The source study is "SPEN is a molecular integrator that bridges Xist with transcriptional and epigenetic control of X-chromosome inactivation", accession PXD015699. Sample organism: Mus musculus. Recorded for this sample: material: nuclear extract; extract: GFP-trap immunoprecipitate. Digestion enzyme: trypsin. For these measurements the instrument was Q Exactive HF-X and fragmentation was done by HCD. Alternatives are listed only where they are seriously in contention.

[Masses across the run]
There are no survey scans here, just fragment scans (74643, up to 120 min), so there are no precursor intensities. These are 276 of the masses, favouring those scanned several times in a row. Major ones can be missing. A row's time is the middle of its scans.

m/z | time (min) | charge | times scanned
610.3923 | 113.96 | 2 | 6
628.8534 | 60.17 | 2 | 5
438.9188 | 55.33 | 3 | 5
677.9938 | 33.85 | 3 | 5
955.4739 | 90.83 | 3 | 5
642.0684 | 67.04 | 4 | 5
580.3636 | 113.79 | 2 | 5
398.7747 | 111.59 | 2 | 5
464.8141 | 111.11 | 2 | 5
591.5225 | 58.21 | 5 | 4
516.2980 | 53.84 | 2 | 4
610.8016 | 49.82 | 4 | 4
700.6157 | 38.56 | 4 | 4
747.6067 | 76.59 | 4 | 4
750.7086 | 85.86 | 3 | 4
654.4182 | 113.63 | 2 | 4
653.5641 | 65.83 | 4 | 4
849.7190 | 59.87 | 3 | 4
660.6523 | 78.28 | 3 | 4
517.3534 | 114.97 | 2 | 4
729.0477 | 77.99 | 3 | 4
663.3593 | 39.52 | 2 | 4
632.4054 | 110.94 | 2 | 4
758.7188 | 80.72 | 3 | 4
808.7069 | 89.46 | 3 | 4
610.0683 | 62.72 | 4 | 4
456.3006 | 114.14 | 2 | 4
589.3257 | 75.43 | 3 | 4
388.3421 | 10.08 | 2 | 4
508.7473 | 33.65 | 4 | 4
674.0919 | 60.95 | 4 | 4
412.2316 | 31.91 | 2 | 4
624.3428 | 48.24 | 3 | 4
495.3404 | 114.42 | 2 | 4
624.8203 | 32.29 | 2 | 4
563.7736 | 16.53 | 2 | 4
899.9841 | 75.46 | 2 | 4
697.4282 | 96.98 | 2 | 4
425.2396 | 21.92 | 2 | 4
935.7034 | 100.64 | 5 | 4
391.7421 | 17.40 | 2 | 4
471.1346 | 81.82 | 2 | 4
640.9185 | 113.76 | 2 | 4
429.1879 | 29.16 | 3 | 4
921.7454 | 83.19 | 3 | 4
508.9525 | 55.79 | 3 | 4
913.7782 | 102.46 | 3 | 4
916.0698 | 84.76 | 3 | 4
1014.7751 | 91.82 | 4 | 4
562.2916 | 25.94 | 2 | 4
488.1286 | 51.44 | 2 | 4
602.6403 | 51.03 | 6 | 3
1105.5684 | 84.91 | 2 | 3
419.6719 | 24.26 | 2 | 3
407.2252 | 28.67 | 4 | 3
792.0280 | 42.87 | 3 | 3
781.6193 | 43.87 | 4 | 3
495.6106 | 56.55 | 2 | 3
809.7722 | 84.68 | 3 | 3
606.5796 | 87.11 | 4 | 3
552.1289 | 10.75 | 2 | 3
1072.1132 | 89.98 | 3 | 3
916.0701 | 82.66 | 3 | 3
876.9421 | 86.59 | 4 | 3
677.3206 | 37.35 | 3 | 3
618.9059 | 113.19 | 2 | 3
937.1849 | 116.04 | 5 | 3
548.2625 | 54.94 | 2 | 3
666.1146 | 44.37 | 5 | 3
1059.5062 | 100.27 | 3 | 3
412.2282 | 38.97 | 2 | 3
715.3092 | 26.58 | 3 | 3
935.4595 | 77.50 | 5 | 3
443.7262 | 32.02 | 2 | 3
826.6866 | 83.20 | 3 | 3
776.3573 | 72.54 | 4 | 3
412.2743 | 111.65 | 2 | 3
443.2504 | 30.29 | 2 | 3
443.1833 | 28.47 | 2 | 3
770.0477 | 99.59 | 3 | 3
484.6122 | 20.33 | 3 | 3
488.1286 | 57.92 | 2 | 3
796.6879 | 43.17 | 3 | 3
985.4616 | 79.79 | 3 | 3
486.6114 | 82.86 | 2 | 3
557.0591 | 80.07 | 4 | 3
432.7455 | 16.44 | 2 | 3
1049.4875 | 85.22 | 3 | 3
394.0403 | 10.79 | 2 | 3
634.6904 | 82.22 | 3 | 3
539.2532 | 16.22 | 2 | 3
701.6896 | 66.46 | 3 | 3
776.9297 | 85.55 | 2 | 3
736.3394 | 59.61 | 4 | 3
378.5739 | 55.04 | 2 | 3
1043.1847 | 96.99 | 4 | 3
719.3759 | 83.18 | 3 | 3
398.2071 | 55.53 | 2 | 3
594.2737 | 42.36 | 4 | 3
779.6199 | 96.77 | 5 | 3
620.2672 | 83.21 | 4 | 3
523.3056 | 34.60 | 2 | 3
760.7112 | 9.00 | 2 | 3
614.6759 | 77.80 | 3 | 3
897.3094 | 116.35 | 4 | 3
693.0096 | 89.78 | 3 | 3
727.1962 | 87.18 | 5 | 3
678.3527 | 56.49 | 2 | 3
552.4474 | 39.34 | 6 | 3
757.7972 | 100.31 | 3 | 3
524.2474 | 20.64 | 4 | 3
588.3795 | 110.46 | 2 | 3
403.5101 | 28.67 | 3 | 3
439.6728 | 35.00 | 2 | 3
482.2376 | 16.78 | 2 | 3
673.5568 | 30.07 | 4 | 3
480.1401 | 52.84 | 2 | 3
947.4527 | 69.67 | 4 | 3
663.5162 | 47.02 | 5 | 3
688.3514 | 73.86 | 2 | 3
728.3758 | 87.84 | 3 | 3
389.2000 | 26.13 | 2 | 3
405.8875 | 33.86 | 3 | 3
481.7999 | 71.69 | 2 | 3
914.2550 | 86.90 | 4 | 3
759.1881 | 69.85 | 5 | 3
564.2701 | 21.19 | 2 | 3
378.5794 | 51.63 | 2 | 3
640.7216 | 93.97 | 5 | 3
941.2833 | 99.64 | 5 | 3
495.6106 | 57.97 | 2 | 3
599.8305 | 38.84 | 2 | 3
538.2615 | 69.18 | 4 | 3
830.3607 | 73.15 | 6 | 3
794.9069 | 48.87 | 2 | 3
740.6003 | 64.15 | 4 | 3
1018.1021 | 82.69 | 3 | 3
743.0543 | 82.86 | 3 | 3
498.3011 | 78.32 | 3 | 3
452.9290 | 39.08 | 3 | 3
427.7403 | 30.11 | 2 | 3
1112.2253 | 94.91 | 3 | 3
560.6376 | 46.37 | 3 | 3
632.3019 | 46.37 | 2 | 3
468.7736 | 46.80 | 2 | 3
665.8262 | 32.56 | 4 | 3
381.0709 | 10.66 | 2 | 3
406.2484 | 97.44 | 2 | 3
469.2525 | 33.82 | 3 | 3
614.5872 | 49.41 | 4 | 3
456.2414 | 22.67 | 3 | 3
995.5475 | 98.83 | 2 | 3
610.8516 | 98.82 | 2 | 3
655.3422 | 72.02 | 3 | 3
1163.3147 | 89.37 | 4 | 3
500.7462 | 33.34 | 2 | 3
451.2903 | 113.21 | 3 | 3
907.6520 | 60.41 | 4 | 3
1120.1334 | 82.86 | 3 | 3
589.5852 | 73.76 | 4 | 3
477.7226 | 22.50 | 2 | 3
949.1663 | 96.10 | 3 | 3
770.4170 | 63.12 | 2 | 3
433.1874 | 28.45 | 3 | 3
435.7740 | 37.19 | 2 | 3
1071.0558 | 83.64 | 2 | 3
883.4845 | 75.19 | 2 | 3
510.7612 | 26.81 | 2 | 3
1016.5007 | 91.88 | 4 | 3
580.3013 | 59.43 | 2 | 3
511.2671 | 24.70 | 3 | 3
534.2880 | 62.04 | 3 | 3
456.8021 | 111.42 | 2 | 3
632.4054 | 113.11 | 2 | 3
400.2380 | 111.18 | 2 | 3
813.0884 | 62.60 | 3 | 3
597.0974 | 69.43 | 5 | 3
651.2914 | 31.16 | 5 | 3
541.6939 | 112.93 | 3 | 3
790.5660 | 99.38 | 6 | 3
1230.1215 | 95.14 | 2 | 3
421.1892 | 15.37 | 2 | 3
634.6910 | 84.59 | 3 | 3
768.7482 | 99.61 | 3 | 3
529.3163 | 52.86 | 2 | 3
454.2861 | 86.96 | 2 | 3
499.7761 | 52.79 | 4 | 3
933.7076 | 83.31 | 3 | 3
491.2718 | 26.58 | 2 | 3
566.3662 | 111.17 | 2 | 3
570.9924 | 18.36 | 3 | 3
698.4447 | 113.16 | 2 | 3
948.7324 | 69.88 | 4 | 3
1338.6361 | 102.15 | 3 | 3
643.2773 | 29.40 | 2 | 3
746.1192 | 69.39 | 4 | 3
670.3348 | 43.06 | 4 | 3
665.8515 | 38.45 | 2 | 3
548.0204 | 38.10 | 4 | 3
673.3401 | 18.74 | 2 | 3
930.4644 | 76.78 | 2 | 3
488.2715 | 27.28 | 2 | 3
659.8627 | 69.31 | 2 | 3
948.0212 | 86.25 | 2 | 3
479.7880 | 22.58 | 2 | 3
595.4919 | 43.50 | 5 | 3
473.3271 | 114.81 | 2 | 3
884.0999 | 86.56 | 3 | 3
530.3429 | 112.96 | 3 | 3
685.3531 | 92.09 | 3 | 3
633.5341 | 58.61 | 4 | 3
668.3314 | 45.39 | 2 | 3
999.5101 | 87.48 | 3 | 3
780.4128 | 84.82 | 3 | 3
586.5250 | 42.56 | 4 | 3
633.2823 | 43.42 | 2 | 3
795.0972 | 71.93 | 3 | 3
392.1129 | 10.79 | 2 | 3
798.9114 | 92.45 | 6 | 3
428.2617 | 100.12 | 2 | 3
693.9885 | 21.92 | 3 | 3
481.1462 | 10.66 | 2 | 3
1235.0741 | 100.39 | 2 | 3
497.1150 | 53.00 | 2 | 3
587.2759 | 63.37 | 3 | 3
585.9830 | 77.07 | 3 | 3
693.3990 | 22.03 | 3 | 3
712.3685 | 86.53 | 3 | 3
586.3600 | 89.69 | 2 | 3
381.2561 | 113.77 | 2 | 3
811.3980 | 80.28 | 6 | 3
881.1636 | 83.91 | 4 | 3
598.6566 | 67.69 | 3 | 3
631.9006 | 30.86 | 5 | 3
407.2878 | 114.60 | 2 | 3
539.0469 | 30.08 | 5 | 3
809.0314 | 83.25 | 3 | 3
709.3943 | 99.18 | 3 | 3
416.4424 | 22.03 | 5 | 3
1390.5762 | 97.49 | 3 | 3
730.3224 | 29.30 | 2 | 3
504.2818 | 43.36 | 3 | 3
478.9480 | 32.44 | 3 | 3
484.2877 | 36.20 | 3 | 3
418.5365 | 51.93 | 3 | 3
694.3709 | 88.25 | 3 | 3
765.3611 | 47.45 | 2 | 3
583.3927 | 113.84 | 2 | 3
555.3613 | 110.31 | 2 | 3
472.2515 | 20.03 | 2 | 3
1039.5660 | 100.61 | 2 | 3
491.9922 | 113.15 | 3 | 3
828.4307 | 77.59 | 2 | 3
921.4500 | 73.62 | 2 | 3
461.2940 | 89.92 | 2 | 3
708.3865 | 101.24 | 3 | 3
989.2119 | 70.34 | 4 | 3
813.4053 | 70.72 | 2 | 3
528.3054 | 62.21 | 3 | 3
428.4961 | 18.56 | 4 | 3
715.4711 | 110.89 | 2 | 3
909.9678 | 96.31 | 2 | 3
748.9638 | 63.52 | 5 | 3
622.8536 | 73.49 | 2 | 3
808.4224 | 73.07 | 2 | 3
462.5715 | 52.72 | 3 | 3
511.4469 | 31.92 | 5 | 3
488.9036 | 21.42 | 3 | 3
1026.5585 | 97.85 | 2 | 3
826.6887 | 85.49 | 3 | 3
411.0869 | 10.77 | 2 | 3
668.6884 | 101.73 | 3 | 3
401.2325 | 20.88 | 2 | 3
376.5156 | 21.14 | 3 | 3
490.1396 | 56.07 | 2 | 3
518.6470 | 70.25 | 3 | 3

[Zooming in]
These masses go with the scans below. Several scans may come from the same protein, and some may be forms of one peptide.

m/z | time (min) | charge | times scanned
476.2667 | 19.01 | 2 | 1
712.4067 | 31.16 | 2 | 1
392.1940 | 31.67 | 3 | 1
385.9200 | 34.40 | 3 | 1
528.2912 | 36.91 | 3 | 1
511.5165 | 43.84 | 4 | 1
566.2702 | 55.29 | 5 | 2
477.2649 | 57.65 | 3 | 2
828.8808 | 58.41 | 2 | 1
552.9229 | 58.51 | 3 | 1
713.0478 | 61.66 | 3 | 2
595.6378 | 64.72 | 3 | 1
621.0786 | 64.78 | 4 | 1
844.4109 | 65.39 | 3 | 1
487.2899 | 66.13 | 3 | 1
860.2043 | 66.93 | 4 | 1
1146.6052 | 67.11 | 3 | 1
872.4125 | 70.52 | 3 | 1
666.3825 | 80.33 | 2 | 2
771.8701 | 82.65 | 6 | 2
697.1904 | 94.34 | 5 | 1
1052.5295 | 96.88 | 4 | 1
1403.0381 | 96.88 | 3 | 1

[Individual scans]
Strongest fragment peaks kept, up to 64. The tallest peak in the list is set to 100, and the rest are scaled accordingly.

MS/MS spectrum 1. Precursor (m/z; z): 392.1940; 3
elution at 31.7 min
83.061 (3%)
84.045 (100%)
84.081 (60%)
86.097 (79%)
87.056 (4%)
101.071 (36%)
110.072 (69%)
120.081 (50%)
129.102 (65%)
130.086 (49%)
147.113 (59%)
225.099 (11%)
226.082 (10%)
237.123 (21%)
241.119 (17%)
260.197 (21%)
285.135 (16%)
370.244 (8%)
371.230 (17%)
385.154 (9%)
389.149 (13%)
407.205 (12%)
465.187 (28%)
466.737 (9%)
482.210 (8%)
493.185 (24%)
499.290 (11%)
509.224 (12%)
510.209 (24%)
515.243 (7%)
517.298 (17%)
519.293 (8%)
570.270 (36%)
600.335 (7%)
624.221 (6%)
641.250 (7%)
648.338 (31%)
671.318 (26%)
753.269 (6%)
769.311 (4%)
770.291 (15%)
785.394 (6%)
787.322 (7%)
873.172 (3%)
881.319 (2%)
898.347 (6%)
Ion assignments: E-H2O immonium = 84.045, L/I immonium = 86.097, H immonium = 110.072, y1-H2O = 129.102, K-NH3 immonium = 84.081, y1 = 147.113, F immonium = 120.081, y1-NH3 = 130.086, a1 = 101.071, y5 = 648.338, b4-NH3 = 510.209, y2 = 260.197, y3-NH3 = 371.230, y4 = 517.298, FH internal = 285.135, b6-NH3 = 770.291, MEQ internal = 389.149, b4-H2O = 509.224, b2-H2O = 225.099, y4-H2O = 499.290, b2-NH3 = 226.082, b6-H2O++ = 385.154, y7++ = 466.737, y3-H2O = 370.244, b6 = 787.322, b5-NH3 = 641.250, y8-NH3++ = 515.243, y6 = 785.394, b7-NH3 = 898.347, N immonium = 87.056, b6-H2O = 769.311
Call: QNFHMEQLK
Match confidence: very high, 99%

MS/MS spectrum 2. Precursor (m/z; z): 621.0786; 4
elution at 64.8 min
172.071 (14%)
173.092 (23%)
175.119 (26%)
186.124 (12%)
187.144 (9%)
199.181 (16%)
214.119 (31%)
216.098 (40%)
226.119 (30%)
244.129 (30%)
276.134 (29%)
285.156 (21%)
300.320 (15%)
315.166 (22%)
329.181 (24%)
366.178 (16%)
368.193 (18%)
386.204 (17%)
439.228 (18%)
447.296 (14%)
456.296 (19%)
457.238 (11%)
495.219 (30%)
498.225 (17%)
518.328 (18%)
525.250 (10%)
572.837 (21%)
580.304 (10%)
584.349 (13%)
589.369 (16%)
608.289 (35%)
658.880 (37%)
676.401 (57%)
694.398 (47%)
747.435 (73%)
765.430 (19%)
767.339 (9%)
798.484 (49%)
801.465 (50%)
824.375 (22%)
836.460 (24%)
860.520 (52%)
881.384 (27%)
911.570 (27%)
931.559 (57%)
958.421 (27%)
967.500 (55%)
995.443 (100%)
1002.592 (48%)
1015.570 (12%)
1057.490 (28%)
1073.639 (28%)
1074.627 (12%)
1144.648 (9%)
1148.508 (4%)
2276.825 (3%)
Ion assignments: b9 = 995.443, y8 = 747.435, y10 = 931.559, y7 = 676.401, y9 = 860.520, y11 = 1002.592, y16++ = 694.398, y15++ = 658.880, NV internal = 214.119, b4 = 495.219, ATA internal = 244.129, ATA-H2O internal = 226.119, y12 = 1073.639, AT internal = 173.092, b7 = 824.375, ATAA internal = 315.166, y13++ = 572.837, NVA internal = 285.156, y5 = 518.328, NVAT internal = 386.204, b9++ = 498.225, y6 = 589.369, b3 = 366.178, y4 = 447.296, GN internal = 172.071, NV-CO internal = 186.124, b11-NH3 = 1148.508
Call: VEHEISEGNVATAAAAALASAATKAK
Match confidence: very high, 99%

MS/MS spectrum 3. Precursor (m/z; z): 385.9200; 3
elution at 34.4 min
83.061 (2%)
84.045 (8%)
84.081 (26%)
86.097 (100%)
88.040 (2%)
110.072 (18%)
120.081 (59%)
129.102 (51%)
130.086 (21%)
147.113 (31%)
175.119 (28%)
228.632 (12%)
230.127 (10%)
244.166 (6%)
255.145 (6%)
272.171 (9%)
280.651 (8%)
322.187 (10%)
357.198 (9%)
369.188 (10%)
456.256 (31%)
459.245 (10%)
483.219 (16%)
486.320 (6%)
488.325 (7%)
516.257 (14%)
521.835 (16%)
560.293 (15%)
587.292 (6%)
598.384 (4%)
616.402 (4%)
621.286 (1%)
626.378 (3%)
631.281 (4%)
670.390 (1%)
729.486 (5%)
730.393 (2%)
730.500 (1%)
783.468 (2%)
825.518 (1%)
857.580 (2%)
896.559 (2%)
Ion assignments: L/I immonium = 86.097, y1-H2O = 129.102, y1 = 147.113, K-NH3 immonium = 84.081, y1-NH3 = 130.086, y9++ = 521.835, y8++ = 486.320, y6 = 729.486, y5 = 616.402, D immonium = 88.040, b8 = 896.559, b7 = 783.468, y7 = 857.580
Call: LANKLKDIIK
Match confidence: very high, 99%

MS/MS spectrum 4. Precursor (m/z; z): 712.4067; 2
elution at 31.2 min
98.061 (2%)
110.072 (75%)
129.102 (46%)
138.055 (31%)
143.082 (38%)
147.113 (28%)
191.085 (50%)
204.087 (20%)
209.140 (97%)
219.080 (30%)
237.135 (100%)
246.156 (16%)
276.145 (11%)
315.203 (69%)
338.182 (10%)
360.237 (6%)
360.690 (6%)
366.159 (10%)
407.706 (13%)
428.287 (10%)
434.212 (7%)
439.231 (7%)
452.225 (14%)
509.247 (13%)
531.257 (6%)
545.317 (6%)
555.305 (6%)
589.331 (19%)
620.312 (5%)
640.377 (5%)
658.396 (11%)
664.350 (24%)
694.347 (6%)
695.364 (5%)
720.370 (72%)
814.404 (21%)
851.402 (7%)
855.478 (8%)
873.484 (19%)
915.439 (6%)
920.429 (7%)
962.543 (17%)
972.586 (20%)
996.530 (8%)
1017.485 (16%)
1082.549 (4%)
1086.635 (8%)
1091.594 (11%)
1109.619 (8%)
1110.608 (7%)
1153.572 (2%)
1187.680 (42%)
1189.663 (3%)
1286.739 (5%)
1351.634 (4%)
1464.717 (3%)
Ion assignments: b2 = 237.135, a2 = 209.140, H immonium = 110.072, y3 = 315.203, y1-H2O = 129.102, y11 = 1187.680, y1 = 147.113, y9 = 972.586, b4 = 452.225, b10-H2O = 1091.594, PAFTKL internal = 658.396, y4 = 428.287, b3 = 338.182, b10 = 1109.619, b9 = 996.530, y10 = 1086.635, b8-NH3 = 851.402, b4-H2O = 434.212, b10++ = 555.305, b6 = 620.312, y12 = 1286.739
Call: HVTNPAFTKLPAK
Match confidence: very high, 99%

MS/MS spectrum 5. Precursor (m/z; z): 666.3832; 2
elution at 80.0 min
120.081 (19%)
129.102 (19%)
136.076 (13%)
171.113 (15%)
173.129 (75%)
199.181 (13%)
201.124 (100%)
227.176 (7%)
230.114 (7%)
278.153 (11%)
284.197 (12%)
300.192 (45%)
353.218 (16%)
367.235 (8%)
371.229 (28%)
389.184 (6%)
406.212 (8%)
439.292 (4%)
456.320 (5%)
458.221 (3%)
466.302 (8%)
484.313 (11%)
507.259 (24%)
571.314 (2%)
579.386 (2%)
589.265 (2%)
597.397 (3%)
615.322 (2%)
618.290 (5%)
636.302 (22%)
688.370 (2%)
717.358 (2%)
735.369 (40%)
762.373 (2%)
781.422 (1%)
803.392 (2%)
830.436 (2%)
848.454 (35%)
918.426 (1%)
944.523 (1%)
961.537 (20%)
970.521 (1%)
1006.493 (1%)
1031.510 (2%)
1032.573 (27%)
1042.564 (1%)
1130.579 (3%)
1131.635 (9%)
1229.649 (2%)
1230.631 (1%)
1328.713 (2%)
Ion assignments: b2 = 201.124, a2 = 173.129, b3 = 300.192, y6 = 735.369, y7 = 848.454, b4 = 371.229, y9 = 1032.573, y4 = 507.259, y5 = 636.302, y8 = 961.537, y1-H2O = 129.102, b4-H2O = 353.218, VA internal = 171.113, LL-CO internal = 199.181, LVA internal = 284.197, b5 = 484.313, y2 = 278.153, y10 = 1131.635, b5-H2O = 466.302, y3 = 406.212, LL internal = 227.176, TQ internal = 230.114, y3-NH3 = 389.184, a5 = 456.320, y5-H2O = 618.290, b6 = 597.397, VETQ internal = 458.221, b6-H2O = 579.386, y7-H2O = 830.436, y6-H2O = 717.358
Call: SLVALLVETQMK
Match confidence: very high, 99%

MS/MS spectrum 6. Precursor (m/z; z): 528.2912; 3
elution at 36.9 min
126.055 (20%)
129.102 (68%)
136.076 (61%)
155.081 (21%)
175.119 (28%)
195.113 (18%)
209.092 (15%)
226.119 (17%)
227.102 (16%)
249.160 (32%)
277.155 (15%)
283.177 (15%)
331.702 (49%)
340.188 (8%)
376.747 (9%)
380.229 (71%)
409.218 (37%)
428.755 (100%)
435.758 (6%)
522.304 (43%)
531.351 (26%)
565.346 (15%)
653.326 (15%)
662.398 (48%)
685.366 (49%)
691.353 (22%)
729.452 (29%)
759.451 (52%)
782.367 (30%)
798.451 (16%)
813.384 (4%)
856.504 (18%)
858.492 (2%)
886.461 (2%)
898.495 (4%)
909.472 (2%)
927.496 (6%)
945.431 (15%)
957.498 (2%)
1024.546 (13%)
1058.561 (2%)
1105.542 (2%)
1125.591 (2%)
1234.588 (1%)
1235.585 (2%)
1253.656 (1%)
Ion assignments: Y immonium = 136.076, y5 = 685.366, y4 = 522.304, y3 = 409.218, y1 = 175.119, b2-NH3 = 226.119, y6 = 798.451, y8 = 1024.546, PEI internal = 340.188, y7 = 927.496, b8 = 898.495, y9 = 1125.591
Call: NKSKTPEIYLAYR
Match confidence: very high, 99%
Apparently also in the isolation window: GAAPPPPPVPR, charge 2, m/z 528.30; its peaks: y5 = 565.346, y6 = 662.398, y7 = 759.451, y8 = 856.504

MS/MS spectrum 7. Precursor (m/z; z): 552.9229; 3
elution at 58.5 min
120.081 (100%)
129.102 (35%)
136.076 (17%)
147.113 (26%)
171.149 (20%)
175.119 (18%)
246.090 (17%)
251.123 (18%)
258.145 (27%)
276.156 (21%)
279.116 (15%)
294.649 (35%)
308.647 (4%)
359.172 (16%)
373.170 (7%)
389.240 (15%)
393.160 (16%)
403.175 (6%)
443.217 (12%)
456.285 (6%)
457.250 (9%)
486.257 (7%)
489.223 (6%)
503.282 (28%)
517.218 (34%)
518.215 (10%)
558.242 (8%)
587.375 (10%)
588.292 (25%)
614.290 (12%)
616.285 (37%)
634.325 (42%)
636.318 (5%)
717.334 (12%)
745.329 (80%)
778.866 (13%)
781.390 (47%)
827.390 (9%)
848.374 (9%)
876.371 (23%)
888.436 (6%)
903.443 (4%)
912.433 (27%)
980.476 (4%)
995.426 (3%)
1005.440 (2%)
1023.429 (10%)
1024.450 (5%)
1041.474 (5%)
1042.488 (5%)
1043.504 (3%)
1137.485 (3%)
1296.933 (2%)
Ion assignments: F immonium = 120.081, b6 = 745.329, y6 = 781.390, y5 = 634.325, b5 = 616.285, y1-H2O = 129.102, b4 = 517.218, y4 = 503.282, y2-H2O = 258.145, y7 = 912.433, y1 = 147.113, a5 = 588.292, b7 = 876.371, y2 = 276.156, MF-CO internal = 251.123, MN internal = 246.090, MNI internal = 359.172, FMN internal = 393.160, y3 = 389.240, MF internal = 279.116, a6 = 717.334, b8 = 1023.429, a7 = 848.374, y4-NH3 = 486.257, b6++ = 373.170, a4 = 489.223, b3 = 403.175, y8-NH3 = 1024.450, y8 = 1041.474, b5++ = 308.647
Call: MDRNVEMFMNIEK
Match confidence: very high, 99%

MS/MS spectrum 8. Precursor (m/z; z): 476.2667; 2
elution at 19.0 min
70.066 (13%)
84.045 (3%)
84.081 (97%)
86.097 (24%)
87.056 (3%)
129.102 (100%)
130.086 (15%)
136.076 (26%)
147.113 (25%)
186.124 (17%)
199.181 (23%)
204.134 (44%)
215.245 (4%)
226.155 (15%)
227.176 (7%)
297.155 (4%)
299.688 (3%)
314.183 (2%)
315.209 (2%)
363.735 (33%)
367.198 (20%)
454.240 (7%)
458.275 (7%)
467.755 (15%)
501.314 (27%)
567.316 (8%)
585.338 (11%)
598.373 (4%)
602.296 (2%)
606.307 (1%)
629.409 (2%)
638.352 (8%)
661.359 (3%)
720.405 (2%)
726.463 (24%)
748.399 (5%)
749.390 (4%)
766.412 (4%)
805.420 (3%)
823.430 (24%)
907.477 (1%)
Ion assignments: y1-H2O = 129.102, K-NH3 immonium = 84.081, y2 = 204.134, Y immonium = 136.076, y1 = 147.113, L/I immonium = 86.097, y8 = 823.430, y3 = 367.198, b2 = 186.124, prec-NH3++ = 467.755, y1-NH3 = 130.086, b6 = 585.338, y5 = 567.316, y6 = 638.352, b5-H2O = 454.240, b7 = 748.399, b3-NH3 = 297.155, y7 = 766.412, y7-NH3 = 749.390, Q-NH3 immonium = 84.045, b8 = 805.420, a7 = 720.405, b3 = 314.183
Call: KGQASLYGK
Match confidence: very high, 99%

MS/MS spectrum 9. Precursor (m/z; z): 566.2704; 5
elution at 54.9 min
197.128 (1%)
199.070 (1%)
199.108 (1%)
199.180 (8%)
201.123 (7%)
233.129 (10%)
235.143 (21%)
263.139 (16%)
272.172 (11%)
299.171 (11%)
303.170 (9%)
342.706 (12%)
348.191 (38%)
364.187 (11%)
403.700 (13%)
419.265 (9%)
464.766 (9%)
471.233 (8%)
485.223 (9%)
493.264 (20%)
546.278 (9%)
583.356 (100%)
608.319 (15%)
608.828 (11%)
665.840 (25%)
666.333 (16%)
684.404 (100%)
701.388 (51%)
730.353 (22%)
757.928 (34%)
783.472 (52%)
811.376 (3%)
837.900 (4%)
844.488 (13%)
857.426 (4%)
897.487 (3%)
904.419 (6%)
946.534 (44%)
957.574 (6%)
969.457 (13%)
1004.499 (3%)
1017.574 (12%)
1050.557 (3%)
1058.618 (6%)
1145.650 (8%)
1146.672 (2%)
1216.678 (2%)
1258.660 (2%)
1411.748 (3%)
Ion assignments: y11++ = 730.353, y9++ = 608.319, b7++ = 403.700, b8 = 969.457, b5 = 546.278, y13++ = 837.900
Call: ASHHIYPYPSSQEDEEWLRPVMR
Match confidence: high, 90%
Apparently also in the isolation window: LAYVTPTIPR, charge 2, m/z 565.83; its peaks: y2 = 272.172, b3 = 348.191, y5 = 583.356, y6 = 684.404, y7 = 783.472, y8 = 946.534, y9 = 1017.574

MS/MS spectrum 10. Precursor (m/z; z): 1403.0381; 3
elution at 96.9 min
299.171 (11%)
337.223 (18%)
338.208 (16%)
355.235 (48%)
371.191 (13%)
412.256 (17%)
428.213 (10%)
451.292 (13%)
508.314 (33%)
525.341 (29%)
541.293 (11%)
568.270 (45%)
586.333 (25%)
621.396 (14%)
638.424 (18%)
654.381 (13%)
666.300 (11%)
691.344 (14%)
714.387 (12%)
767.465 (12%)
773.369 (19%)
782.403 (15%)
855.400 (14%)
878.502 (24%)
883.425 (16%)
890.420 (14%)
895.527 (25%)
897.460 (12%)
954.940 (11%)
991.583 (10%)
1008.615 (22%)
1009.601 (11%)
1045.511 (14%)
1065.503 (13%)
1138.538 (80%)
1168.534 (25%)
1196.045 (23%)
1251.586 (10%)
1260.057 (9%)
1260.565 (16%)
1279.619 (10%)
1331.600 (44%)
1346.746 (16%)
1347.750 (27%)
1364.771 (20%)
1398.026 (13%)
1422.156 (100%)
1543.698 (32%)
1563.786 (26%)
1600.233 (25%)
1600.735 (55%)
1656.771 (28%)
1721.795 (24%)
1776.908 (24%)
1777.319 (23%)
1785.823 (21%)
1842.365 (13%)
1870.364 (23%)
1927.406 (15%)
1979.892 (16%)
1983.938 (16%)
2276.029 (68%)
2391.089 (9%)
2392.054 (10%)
Ion assignments: y24++ = 1422.156, y19++ = 1138.538, y19 = 2276.029, y27++ isotope = 1600.735, b3 = 355.235, y4 = 568.270, y10 = 1331.600, b5-NH3 = 508.314, y26++ = 1543.698, b5 = 525.341, y28++ = 1656.771, b12-NH3 = 1347.750, b8 = 895.527, y27++ = 1600.233, y9 = 1168.534, b8-NH3 = 878.502, y32++ = 1870.364, y20++ = 1196.045, b9 = 1008.615, b12 = 1364.771, y12++ = 773.369, b6 = 638.424, b3-H2O = 337.223, LGIQ internal = 412.256, b12-H2O = 1346.746, y21++ isotope = 1260.565, b3-NH3 = 338.208, y16 = 1979.892, b6-NH3 = 621.396, y14++ = 890.420, b4-NH3 = 451.292, IQE internal = 371.191, y15++ = 954.940, y10++ = 666.300, GIQ internal = 299.171, GIQE internal = 428.213, b9-NH3 = 991.583, y21-NH3++ = 1251.586, y21++ = 1260.057, y20 = 2391.089
Call: QILLGIQELLNEPNIQDPAQAEAYTIYCQNRVEYEK
Match confidence: very high, 99%

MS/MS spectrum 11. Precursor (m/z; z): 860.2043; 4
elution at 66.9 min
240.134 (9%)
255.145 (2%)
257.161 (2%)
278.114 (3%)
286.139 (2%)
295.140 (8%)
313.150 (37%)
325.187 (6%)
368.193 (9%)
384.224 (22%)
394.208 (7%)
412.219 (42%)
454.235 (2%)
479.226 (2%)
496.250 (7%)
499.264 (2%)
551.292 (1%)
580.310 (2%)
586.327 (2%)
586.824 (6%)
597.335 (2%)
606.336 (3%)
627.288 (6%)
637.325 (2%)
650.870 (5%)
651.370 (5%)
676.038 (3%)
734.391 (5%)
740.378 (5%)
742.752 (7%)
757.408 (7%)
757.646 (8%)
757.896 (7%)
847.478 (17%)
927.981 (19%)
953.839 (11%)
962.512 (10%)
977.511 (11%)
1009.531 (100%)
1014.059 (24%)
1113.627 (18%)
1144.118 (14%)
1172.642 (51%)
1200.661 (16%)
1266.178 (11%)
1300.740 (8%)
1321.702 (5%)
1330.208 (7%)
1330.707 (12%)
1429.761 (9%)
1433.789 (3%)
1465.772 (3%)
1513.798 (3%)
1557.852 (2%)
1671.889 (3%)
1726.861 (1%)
Ion assignments: y26+++ = 1009.531, y10 = 1172.642, b4 = 412.219, b3 = 313.150, a4 = 384.224, y7 = 847.478, y20++ = 1200.661, y19++ = 1144.118, y22++ isotope = 1330.707, y21++ = 1266.178, y8 = 962.512, PAA internal = 240.134, y12 = 1429.761, PAAQ internal = 368.193, b3-H2O = 295.140, y11 = 1300.740, b4-H2O = 394.208, PAAQQ internal = 496.250, y22++ = 1330.208, PQV internal = 325.187, PAAQQM internal = 627.288, y10++ = 586.824, y22-NH3++ = 1321.702, y6 = 734.391, y11++ isotope = 651.370, y11++ = 650.870, y5 = 606.336, y17+++ = 676.038, y14 = 1671.889, y26++ = 1513.798, b6 = 580.310, y13 = 1557.852, PEKNK internal = 597.335
Call: SPQVPAAQQMLNFPEKNKEKPIDLQNFGLR
Match confidence: very high, 99%

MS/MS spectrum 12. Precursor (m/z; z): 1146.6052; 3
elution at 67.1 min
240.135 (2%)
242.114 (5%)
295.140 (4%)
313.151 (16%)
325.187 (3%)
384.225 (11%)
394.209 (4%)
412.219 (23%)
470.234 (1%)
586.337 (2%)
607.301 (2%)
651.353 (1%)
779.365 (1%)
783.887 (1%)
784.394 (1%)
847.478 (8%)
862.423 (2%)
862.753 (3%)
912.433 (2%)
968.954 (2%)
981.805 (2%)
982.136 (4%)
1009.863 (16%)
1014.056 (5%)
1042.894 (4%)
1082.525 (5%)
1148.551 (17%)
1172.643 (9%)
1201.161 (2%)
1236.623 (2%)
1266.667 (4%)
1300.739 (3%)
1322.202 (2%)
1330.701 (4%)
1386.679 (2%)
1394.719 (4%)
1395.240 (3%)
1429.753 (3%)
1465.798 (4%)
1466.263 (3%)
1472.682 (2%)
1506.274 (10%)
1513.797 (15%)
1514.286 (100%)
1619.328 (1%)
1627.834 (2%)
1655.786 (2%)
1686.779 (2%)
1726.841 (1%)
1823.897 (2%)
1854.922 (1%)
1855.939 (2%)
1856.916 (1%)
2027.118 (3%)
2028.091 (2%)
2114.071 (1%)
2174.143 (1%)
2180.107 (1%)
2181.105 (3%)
Same neutral mass as scan 11, in a different charge state and at about the same time. Recurring here: that scan's b3, b4, y7, y10, y11 and y26++.
Ion assignments: b4 = 412.219, b3 = 313.151, y26++ = 1513.797, a4 = 384.225, y10 = 1172.643, y7 = 847.478, b3-H2O = 295.140, b4-H2O = 394.209, PQV internal = 325.187, y11 = 1300.739, PAA internal = 240.135
Call: SPQVPAAQQMLNFPEKNKEKPIDLQNFGLR
Match confidence: low, 60%

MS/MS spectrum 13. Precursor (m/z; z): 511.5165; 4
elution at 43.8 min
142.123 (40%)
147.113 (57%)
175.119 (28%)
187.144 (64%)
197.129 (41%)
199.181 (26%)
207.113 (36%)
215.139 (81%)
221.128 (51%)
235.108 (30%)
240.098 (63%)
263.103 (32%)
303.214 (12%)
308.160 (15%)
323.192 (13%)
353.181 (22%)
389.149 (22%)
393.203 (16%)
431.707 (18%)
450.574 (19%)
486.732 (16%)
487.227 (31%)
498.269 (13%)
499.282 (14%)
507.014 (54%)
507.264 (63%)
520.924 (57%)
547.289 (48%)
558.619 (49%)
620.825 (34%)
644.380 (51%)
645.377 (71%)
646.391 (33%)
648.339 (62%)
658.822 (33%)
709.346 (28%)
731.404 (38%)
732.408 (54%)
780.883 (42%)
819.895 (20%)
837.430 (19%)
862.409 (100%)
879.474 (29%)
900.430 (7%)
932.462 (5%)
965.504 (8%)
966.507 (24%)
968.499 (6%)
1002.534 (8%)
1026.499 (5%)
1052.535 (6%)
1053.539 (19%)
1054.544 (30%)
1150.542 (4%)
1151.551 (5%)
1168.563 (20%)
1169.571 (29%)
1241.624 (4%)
Ion assignments: b2-NH3 = 240.098, prec-NH3++++ = 507.264, y5 = 648.339, y12+++ = 520.924, y1 = 147.113, prec-H2O++++ = 507.014, y13+++ = 558.619, b9-H2O++ = 547.289, y12++ = 780.883, b10-H2O++ = 620.825, MEQ internal = 389.149, b3-NH3 = 353.181, b13-NH3++ = 819.895, y13++ = 837.430, y6++ = 393.203, y7 = 932.462, b10-NH3 = 1241.624
Call: QQLLTERQNFHMEQLK
Match confidence: high, 90%

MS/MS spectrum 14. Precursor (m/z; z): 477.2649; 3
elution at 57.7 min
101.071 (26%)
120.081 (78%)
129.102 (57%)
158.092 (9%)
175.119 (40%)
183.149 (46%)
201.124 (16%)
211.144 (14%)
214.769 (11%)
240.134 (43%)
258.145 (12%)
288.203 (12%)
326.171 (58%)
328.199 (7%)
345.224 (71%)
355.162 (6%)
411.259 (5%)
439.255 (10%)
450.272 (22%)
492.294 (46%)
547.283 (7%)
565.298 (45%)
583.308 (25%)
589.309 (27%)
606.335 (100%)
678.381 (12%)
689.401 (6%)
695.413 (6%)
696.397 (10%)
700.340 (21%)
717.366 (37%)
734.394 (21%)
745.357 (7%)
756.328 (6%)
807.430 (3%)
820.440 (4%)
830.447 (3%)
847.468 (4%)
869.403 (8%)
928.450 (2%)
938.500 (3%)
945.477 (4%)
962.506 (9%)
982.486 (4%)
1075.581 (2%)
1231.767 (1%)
Relative to scan 11, the neutral mass is about 2008.02 Da lighter. Shared peaks include that scan's y5, y6 and y8.
Ion assignments: y5 = 606.335, F immonium = 120.081, y3 = 345.224, PID internal = 326.171, y4 = 492.294, PI-CO internal = 183.149, b5-H2O = 565.298, b2-H2O = 240.134, y1 = 175.119, y6-NH3 = 717.366, y5-NH3 = 589.309, Q immonium = 101.071, b5 = 583.308, b4-H2O = 450.272, y6 = 734.394, PI internal = 211.144, y2 = 288.203, b2 = 258.145, b6-H2O = 678.381, PIDL internal = 439.255, b6 = 696.397, y1-NH3 = 158.092, y8 = 962.506, y3-NH3 = 328.199, y8-NH3 = 945.477, y7-NH3 = 830.447, b8 = 938.500, b7-NH3 = 807.430, y9 = 1075.581
Call: EKPIDLQNFGLR
Match confidence: very high, 99%

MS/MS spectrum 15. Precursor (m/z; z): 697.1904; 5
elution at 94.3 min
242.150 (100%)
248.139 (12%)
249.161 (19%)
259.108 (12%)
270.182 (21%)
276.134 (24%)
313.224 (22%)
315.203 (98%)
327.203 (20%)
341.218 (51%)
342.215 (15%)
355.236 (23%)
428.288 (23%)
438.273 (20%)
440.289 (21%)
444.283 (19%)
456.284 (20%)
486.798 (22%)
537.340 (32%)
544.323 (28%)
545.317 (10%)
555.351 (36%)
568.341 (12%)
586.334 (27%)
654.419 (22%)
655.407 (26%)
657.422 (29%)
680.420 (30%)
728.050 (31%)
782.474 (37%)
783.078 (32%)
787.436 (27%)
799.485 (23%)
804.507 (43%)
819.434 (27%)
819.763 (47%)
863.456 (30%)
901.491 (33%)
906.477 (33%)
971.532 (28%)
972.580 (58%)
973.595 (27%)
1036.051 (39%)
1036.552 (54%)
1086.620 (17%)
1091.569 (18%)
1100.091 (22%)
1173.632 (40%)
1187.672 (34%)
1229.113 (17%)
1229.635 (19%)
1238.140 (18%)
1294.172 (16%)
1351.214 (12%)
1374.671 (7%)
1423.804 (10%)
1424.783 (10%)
Against scan 4, the neutral mass is about 2058.12 Da heavier. The peaks in common include that scan's y3, y4, y9, y10 and y11.
Ion assignments: QL internal = 242.150, y3 = 315.203, y9 = 972.580, y19++ isotope = 1036.552, VQL internal = 341.218, y7 = 804.507, y21++ = 1173.632, y19++ = 1036.051, b8 = 782.474, b6 = 555.351, y11 = 1187.672, b6-H2O = 537.340, y6 = 657.422, y18++ = 971.532, QF internal = 276.134, y4 = 428.288, QLL internal = 355.236, b7 = 654.419, y9++ = 486.798, y20++ = 1100.091, LVVQ internal = 440.289, y5-NH3++ = 270.182, y8++ = 438.273, b5 = 456.284, VVQ internal = 327.203, y20-NH3++ = 1091.569, y10 = 1086.620, y22-NH3++ = 1229.113, y23++ = 1294.172, QF-CO internal = 248.139, y13 = 1423.804
Call: TLAGLVVQLLQFQEDAFGKHVTNPAFTKLPAK
Match confidence: very high, 99%

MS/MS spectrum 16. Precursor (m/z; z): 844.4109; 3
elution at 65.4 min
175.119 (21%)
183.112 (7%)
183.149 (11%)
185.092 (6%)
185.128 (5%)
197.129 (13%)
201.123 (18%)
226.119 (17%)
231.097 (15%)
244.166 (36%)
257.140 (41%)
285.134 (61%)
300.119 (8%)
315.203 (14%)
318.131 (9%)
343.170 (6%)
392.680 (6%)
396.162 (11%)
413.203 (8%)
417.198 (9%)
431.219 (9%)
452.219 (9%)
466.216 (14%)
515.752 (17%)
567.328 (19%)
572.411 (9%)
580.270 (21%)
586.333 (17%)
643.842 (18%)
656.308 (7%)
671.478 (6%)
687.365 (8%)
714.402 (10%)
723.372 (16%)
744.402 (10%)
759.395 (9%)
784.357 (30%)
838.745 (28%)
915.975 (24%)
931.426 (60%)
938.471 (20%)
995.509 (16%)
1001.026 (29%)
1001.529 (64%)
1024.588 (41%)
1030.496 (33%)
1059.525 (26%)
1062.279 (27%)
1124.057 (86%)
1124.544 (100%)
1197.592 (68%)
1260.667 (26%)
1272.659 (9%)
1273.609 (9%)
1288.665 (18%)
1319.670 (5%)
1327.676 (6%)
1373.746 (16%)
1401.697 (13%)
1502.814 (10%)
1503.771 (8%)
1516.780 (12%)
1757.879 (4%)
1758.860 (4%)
Ion assignments: y18++ = 1124.057, y19++ = 1197.592, y8 = 1001.529, b2 = 285.134, a2 = 257.140, prec-NH3+++ = 838.745, y17++ = 1059.525, y1 = 175.119, y15++ = 938.471, y10++ = 643.842, y11 = 1401.697, b3-H2O = 396.162, y6 = 744.402, b5 = 656.308
Call: HFEELETIMDREKEALEQQR
Match confidence: high, 90%

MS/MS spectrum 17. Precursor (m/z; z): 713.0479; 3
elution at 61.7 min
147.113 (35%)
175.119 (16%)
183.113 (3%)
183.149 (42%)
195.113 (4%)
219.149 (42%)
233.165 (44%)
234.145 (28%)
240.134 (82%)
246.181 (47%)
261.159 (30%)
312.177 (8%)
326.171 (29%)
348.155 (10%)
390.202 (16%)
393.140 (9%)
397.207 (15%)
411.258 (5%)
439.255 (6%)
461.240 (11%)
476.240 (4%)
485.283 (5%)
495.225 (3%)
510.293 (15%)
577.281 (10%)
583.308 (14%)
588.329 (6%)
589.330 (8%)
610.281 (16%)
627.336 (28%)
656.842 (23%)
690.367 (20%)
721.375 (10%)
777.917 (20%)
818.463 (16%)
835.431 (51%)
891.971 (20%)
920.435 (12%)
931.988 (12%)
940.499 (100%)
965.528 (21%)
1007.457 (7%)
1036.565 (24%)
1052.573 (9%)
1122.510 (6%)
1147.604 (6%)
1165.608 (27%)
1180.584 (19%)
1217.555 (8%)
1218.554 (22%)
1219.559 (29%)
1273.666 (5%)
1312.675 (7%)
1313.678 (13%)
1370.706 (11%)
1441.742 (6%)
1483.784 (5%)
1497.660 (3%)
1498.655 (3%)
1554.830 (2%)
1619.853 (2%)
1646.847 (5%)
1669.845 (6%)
Compared with scan 14, the neutral mass is about 707.35 Da heavier. Recurring here: that scan's b5. Shifted by that mass: scan 14's y3 to 1052.573 (y9 here), y5 to 1313.678 (y11 here), y6 to 1441.742 (y12 here), y8 to 1669.845 (y14 here).
Ion assignments: y16++ = 940.499, b2-H2O = 240.134, y14++ = 835.431, y1 = 147.113, PID internal = 326.171, y16+++ = 627.336, y2 = 234.145, y13++ = 777.917, y15++ = 891.971, y3 = 397.207, y4 = 510.293, b5 = 583.308, y11 = 1313.678, y16-NH3++ = 931.988, b8-NH3++ = 461.240, y12++ = 721.375, y9 = 1052.573, PIDL internal = 439.255, y14 = 1669.845, y12 = 1441.742, y13 = 1554.830
Call: EKPIDLQNFGLRTDIYSK
Match confidence: very high, 99%
Apparently also in the isolation window: IFEAFKLTDDVK, charge 2, m/z 713.39; its peaks: y2 = 246.181, b2 = 261.159, b3 = 390.202, y5 = 577.281, y6 = 690.367, y7 = 818.463, y8 = 965.528, y9 = 1036.565, y10 = 1165.608, b10 = 1180.584, y11 = 1312.675

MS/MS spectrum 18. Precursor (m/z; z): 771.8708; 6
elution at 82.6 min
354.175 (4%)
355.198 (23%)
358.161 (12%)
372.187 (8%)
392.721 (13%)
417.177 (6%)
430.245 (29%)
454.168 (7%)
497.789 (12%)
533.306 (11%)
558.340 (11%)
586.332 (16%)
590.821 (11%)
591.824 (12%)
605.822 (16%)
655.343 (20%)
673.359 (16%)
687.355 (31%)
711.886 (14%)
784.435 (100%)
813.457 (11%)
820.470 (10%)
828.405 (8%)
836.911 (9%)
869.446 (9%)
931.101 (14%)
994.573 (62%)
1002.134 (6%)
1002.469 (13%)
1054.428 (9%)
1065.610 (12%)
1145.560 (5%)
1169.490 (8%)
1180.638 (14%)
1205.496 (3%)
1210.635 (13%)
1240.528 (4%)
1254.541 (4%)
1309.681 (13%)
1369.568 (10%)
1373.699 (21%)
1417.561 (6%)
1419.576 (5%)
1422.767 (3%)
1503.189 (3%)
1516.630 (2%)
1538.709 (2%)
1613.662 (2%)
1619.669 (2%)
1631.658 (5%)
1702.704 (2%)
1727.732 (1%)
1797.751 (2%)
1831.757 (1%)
Ion assignments: y6 = 784.435, y8 = 994.573, b11++ = 687.355, y3 = 430.245, b9+++ = 355.198, b11 = 1373.699, y11++ = 655.343, b10++ = 605.822, y12++ = 711.886, y10 = 1180.638, y11 = 1309.681, y6++ = 392.721, b10 = 1210.635, y9 = 1065.610, IED internal = 358.161, y8++ = 497.789, y9++ = 533.306, y10++ = 590.821, y4 = 558.340, b7 = 820.470, b14++ = 836.911, y15++ = 869.446, b14-NH3++ = 828.405, b3 = 372.187, HSND internal = 454.168, y20++ = 1145.560, b3-H2O = 354.175, y12 = 1422.767
Call: DKQVLVHWGFYPDSYDTWVHSNDVDAEIEDAPIPEKPWK
Match confidence: high, 90%

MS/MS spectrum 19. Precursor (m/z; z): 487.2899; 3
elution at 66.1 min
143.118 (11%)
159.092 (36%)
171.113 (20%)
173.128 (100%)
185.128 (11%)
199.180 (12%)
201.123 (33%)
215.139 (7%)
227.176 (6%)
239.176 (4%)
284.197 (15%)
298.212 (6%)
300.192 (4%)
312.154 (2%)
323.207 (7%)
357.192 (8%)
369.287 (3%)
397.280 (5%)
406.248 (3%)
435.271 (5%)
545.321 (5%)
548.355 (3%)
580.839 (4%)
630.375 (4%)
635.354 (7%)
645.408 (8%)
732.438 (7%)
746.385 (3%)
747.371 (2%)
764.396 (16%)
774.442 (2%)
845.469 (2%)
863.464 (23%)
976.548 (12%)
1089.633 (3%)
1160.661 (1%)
Compared with scan 5, the neutral mass is about 128.10 Da heavier. Recurring here: that scan's b2 and b3. Shifted by that mass: that scan's y2 to 406.248 (y3 here), y4 to 635.354 (y5 here), y5 to 764.396 (y6 here), y6 to 863.464 (y7 here), y7 to 976.548 (y8 here).
Ion assignments: a2 = 173.128, b2 = 201.123, y7 = 863.464, VA internal = 171.113, y6 = 764.396, LVA internal = 284.197, y8 = 976.548, LL-CO internal = 199.180, AL internal = 185.128, VA-CO internal = 143.118, y5 = 635.354, LL internal = 227.176, ALL internal = 298.212, LVAL internal = 397.280, y9++ = 545.321, y10++ = 580.839, y11++ = 630.375, b3 = 300.192, y3 = 406.248, y9 = 1089.633, y6-H2O = 746.385, y6-NH3 = 747.371, y10 = 1160.661
Call: SLVALLVETQMKK
Match confidence: very high, 99%

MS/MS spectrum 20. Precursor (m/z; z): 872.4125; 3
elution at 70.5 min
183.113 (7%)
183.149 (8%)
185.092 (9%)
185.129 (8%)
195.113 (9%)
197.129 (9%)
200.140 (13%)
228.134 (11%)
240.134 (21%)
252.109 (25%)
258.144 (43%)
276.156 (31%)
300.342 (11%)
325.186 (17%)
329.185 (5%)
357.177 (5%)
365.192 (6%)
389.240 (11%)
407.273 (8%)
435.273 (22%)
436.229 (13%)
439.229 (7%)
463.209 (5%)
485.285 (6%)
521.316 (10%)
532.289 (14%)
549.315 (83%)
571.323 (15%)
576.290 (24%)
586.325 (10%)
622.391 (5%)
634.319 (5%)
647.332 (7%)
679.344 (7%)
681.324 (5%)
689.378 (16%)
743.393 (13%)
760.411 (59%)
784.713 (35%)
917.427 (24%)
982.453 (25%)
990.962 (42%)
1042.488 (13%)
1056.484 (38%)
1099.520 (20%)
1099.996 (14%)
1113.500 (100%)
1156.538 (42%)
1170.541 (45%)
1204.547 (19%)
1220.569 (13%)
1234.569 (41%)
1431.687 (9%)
Ion assignments: b18++ = 1113.500, y2-H2O = 258.144, b16++ = 990.962, b20++ = 1234.569, b17++ = 1056.484, y19+++ = 784.713, y2 = 276.156, b16-NH3++ = 982.453, b15++ = 917.427, b10 = 1204.547, y3 = 389.240, y5 = 634.319, DLQ internal = 357.177
Call: FDLQNPSRMDRNVEMFMNIEK isolated at M+1
Match confidence: high, 90%

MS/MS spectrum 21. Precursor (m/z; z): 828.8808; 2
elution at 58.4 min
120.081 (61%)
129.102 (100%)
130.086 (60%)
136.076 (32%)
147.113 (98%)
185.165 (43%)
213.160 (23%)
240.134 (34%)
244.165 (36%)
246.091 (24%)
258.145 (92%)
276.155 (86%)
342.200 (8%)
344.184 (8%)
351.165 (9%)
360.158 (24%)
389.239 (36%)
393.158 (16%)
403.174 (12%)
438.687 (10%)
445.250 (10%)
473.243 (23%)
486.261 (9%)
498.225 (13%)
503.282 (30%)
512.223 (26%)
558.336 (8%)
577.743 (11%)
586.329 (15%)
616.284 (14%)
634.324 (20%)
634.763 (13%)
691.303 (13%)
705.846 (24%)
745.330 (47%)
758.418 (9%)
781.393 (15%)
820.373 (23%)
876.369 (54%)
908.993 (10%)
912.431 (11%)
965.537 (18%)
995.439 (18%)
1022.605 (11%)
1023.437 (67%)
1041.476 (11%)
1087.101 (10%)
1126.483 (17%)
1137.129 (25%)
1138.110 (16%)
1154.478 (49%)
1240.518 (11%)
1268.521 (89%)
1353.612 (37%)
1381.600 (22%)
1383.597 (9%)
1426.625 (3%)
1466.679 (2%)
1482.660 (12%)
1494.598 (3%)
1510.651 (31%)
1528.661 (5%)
The same neutral mass as scan 7, at another charge and at about the same time. Recurring here: that scan's y1, y2, y3, y4, y5, y6, y7 and y8.
Ion assignments: y1-H2O = 129.102, y1 = 147.113, y2-H2O = 258.145, b10 = 1268.521, y2 = 276.155, b8 = 1023.437, F immonium = 120.081, y1-NH3 = 130.086, b7 = 876.369, b9 = 1154.478, b6 = 745.330, a11 = 1353.612, y3 = 389.239, b12 = 1510.651, y4 = 503.282, b8++ = 512.223, y11++ = 705.846, VEM internal = 360.158, MN internal = 246.091, prec-NH3++ = 820.373, b11 = 1381.600, y5 = 634.324, a8 = 995.439, a9 = 1126.483, FMN internal = 393.158, y6 = 781.393, b5 = 616.284, b10++ = 634.763, b11++ = 691.303, a12 = 1482.660, b3 = 403.174, b9++ = 577.743, y7 = 912.431, y8 = 1041.476, a10 = 1240.518, b7++ = 438.687
Call: MDRNVEMFMNIEK
Match confidence: very high, 99%

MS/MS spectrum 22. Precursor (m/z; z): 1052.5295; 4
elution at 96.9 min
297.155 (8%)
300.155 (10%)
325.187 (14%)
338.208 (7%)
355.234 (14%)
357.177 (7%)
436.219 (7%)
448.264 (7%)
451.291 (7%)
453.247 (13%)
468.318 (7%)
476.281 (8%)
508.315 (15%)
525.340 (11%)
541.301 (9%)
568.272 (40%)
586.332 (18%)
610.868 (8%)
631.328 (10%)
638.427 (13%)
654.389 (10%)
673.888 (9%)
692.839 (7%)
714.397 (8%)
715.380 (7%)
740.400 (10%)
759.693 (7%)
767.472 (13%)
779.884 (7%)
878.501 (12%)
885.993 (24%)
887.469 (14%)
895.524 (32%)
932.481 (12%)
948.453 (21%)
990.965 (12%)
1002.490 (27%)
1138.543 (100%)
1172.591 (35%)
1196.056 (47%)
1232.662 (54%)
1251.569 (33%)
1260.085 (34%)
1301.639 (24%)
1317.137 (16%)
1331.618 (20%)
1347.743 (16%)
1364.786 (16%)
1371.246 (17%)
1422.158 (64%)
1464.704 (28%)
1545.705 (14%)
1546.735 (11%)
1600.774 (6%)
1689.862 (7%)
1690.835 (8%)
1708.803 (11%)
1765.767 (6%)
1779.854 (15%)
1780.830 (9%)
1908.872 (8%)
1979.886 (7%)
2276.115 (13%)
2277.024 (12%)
The same neutral mass as scan 10, at another charge and at about the same time. Shared peaks include that scan's b12, y4, y10, y16, y19++, y20++, y21++ and y24++.
Ion assignments: y19++ = 1138.543, y24++ = 1422.158, y20++ = 1196.056, y4 = 568.272, y21++ = 1260.085, y21-NH3++ = 1251.569, b8 = 895.524, y24+++ = 948.453, y10 = 1331.618, b12 = 1364.786, b12-NH3 = 1347.743, y14 = 1779.854, b5-NH3 = 508.315, b3 = 355.234, PNI internal = 325.187, PNIQ internal = 453.247, b6 = 638.427, b8-NH3 = 878.501, y13 = 1708.803, b5 = 525.340, y15 = 1908.872, PAQ internal = 297.155, b4-NH3 = 451.291, b3-NH3 = 338.208, y16 = 1979.886, LNE internal = 357.177, b4 = 468.318
Call: QILLGIQELLNEPNIQDPAQAEAYTIYCQNRVEYEK
Match confidence: high, 90%

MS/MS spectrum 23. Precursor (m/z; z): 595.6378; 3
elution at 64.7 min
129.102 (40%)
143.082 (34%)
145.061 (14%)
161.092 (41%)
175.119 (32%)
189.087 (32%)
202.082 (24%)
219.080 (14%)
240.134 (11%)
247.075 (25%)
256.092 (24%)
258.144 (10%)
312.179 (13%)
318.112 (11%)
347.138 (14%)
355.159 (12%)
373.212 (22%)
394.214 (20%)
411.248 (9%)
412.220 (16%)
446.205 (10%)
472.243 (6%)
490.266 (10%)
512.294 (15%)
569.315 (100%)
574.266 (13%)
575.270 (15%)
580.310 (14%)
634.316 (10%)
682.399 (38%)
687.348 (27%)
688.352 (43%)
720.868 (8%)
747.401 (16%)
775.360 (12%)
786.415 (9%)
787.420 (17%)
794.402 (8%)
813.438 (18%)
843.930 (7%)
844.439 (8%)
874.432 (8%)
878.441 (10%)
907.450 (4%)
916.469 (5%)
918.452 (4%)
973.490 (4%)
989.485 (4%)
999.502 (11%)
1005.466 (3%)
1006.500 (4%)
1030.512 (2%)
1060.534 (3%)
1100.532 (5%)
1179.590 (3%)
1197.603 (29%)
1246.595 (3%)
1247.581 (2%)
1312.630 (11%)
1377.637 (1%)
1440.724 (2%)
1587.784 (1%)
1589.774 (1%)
Relative to scan 11, this peptide measures about 1652.90 Da lighter. The peaks in common include that scan's b4 and b6. Moved by the same mass, divided by the ion's charge: scan 11's y26++ to 687.348 (y12++ here).
Ion assignments: y1-H2O = 129.102, y12++ = 687.348, y3 = 373.212, b4-H2O = 394.214, b4 = 412.220, y6 = 747.401, b6 = 580.310, y2-H2O = 258.144, y7 = 878.441, y5 = 634.316, y8 = 1006.500, b9 = 907.450, y8-NH3 = 989.485
Call: SPQVPAAQQMLNFPEK
Match confidence: high, 90%
Apparently also in the isolation window: STMDASVVFKDPTGEMLGTVHR, charge 4, m/z 595.29; its peaks: y1 = 175.119, b2 = 189.087, y2 = 312.179, y3 = 411.248, y4 = 512.294, y5 = 569.315, y6 = 682.399, y7 = 813.438, y9 = 999.502, y11 = 1197.603, y12 = 1312.630, y13 = 1440.724, y14 = 1587.784

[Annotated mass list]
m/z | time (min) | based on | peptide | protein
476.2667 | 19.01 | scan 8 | KGQASLYGK | Smarcc1
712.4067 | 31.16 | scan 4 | HVTNPAFTKLPAK | Smarcc1
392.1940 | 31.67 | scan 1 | QNFHMEQLK | Smarcc1
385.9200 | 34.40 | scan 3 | LANKLKDIIK | Smarcc1
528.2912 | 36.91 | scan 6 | NKSKTPEIYLAYR | Smarcc1 (or a close relative)
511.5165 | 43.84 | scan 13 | QQLLTERQNFHMEQLK | Smarcc1
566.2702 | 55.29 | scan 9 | ASHHIYPYPSSQEDEEWLRPVMR | Smarcc1
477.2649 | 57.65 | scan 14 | EKPIDLQNFGLR | Smarcc1
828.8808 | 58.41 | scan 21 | MDRNVEMFMNIEK | Smarcc1
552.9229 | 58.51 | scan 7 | MDRNVEMFMNIEK | Smarcc1
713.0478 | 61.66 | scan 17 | EKPIDLQNFGLRTDIYSK | Smarcc1
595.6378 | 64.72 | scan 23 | SPQVPAAQQMLNFPEK | Smarcc1
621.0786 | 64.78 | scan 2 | VEHEISEGNVATAAAAALASAATKAK | Smarcc1
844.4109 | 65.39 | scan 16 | HFEELETIMDREKEALEQQR | Smarcc1
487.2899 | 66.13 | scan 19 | SLVALLVETQMKK | Smarcc1 (or a close relative)
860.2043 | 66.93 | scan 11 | SPQVPAAQQMLNFPEKNKEKPIDLQNFGLR | Smarcc1
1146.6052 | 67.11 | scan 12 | SPQVPAAQQMLNFPEKNKEKPIDLQNFGLR (uncertain) | Smarcc1, if the peptide is right
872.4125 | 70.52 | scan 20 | FDLQNPSRMDRNVEMFMNIEK isolated at M+1 | Smarcc1
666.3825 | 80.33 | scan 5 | SLVALLVETQMK | Smarcc1 (or a close relative)
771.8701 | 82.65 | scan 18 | DKQVLVHWGFYPDSYDTWVHSNDVDAEIEDAPIPEKPWK | Smarcc1
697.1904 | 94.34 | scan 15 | TLAGLVVQLLQFQEDAFGKHVTNPAFTKLPAK | Smarcc1
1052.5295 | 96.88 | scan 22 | QILLGIQELLNEPNIQDPAQAEAYTIYCQNRVEYEK | Ube2i
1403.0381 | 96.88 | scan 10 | QILLGIQELLNEPNIQDPAQAEAYTIYCQNRVEYEK | Ube2i

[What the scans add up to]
- Scans 1, 2, 3, 4, 5, 6, 7, 8, 9, 11, 13, 14, 15, 16, 17, 18, 19, 20, 21 and 23: 19 peptides of SWI/SNF complex subunit SMARCC1 (Smarcc1, P97496). These scans cover residues 75-106, 136-156, 179-188, 201-223, 225-263, 345-353, 478-490, 572-607, 856-881, 893-905 and 912-947 of its 1104 residues. 3 of the peptides could also come from a close relative. Scan 12 may belong here too.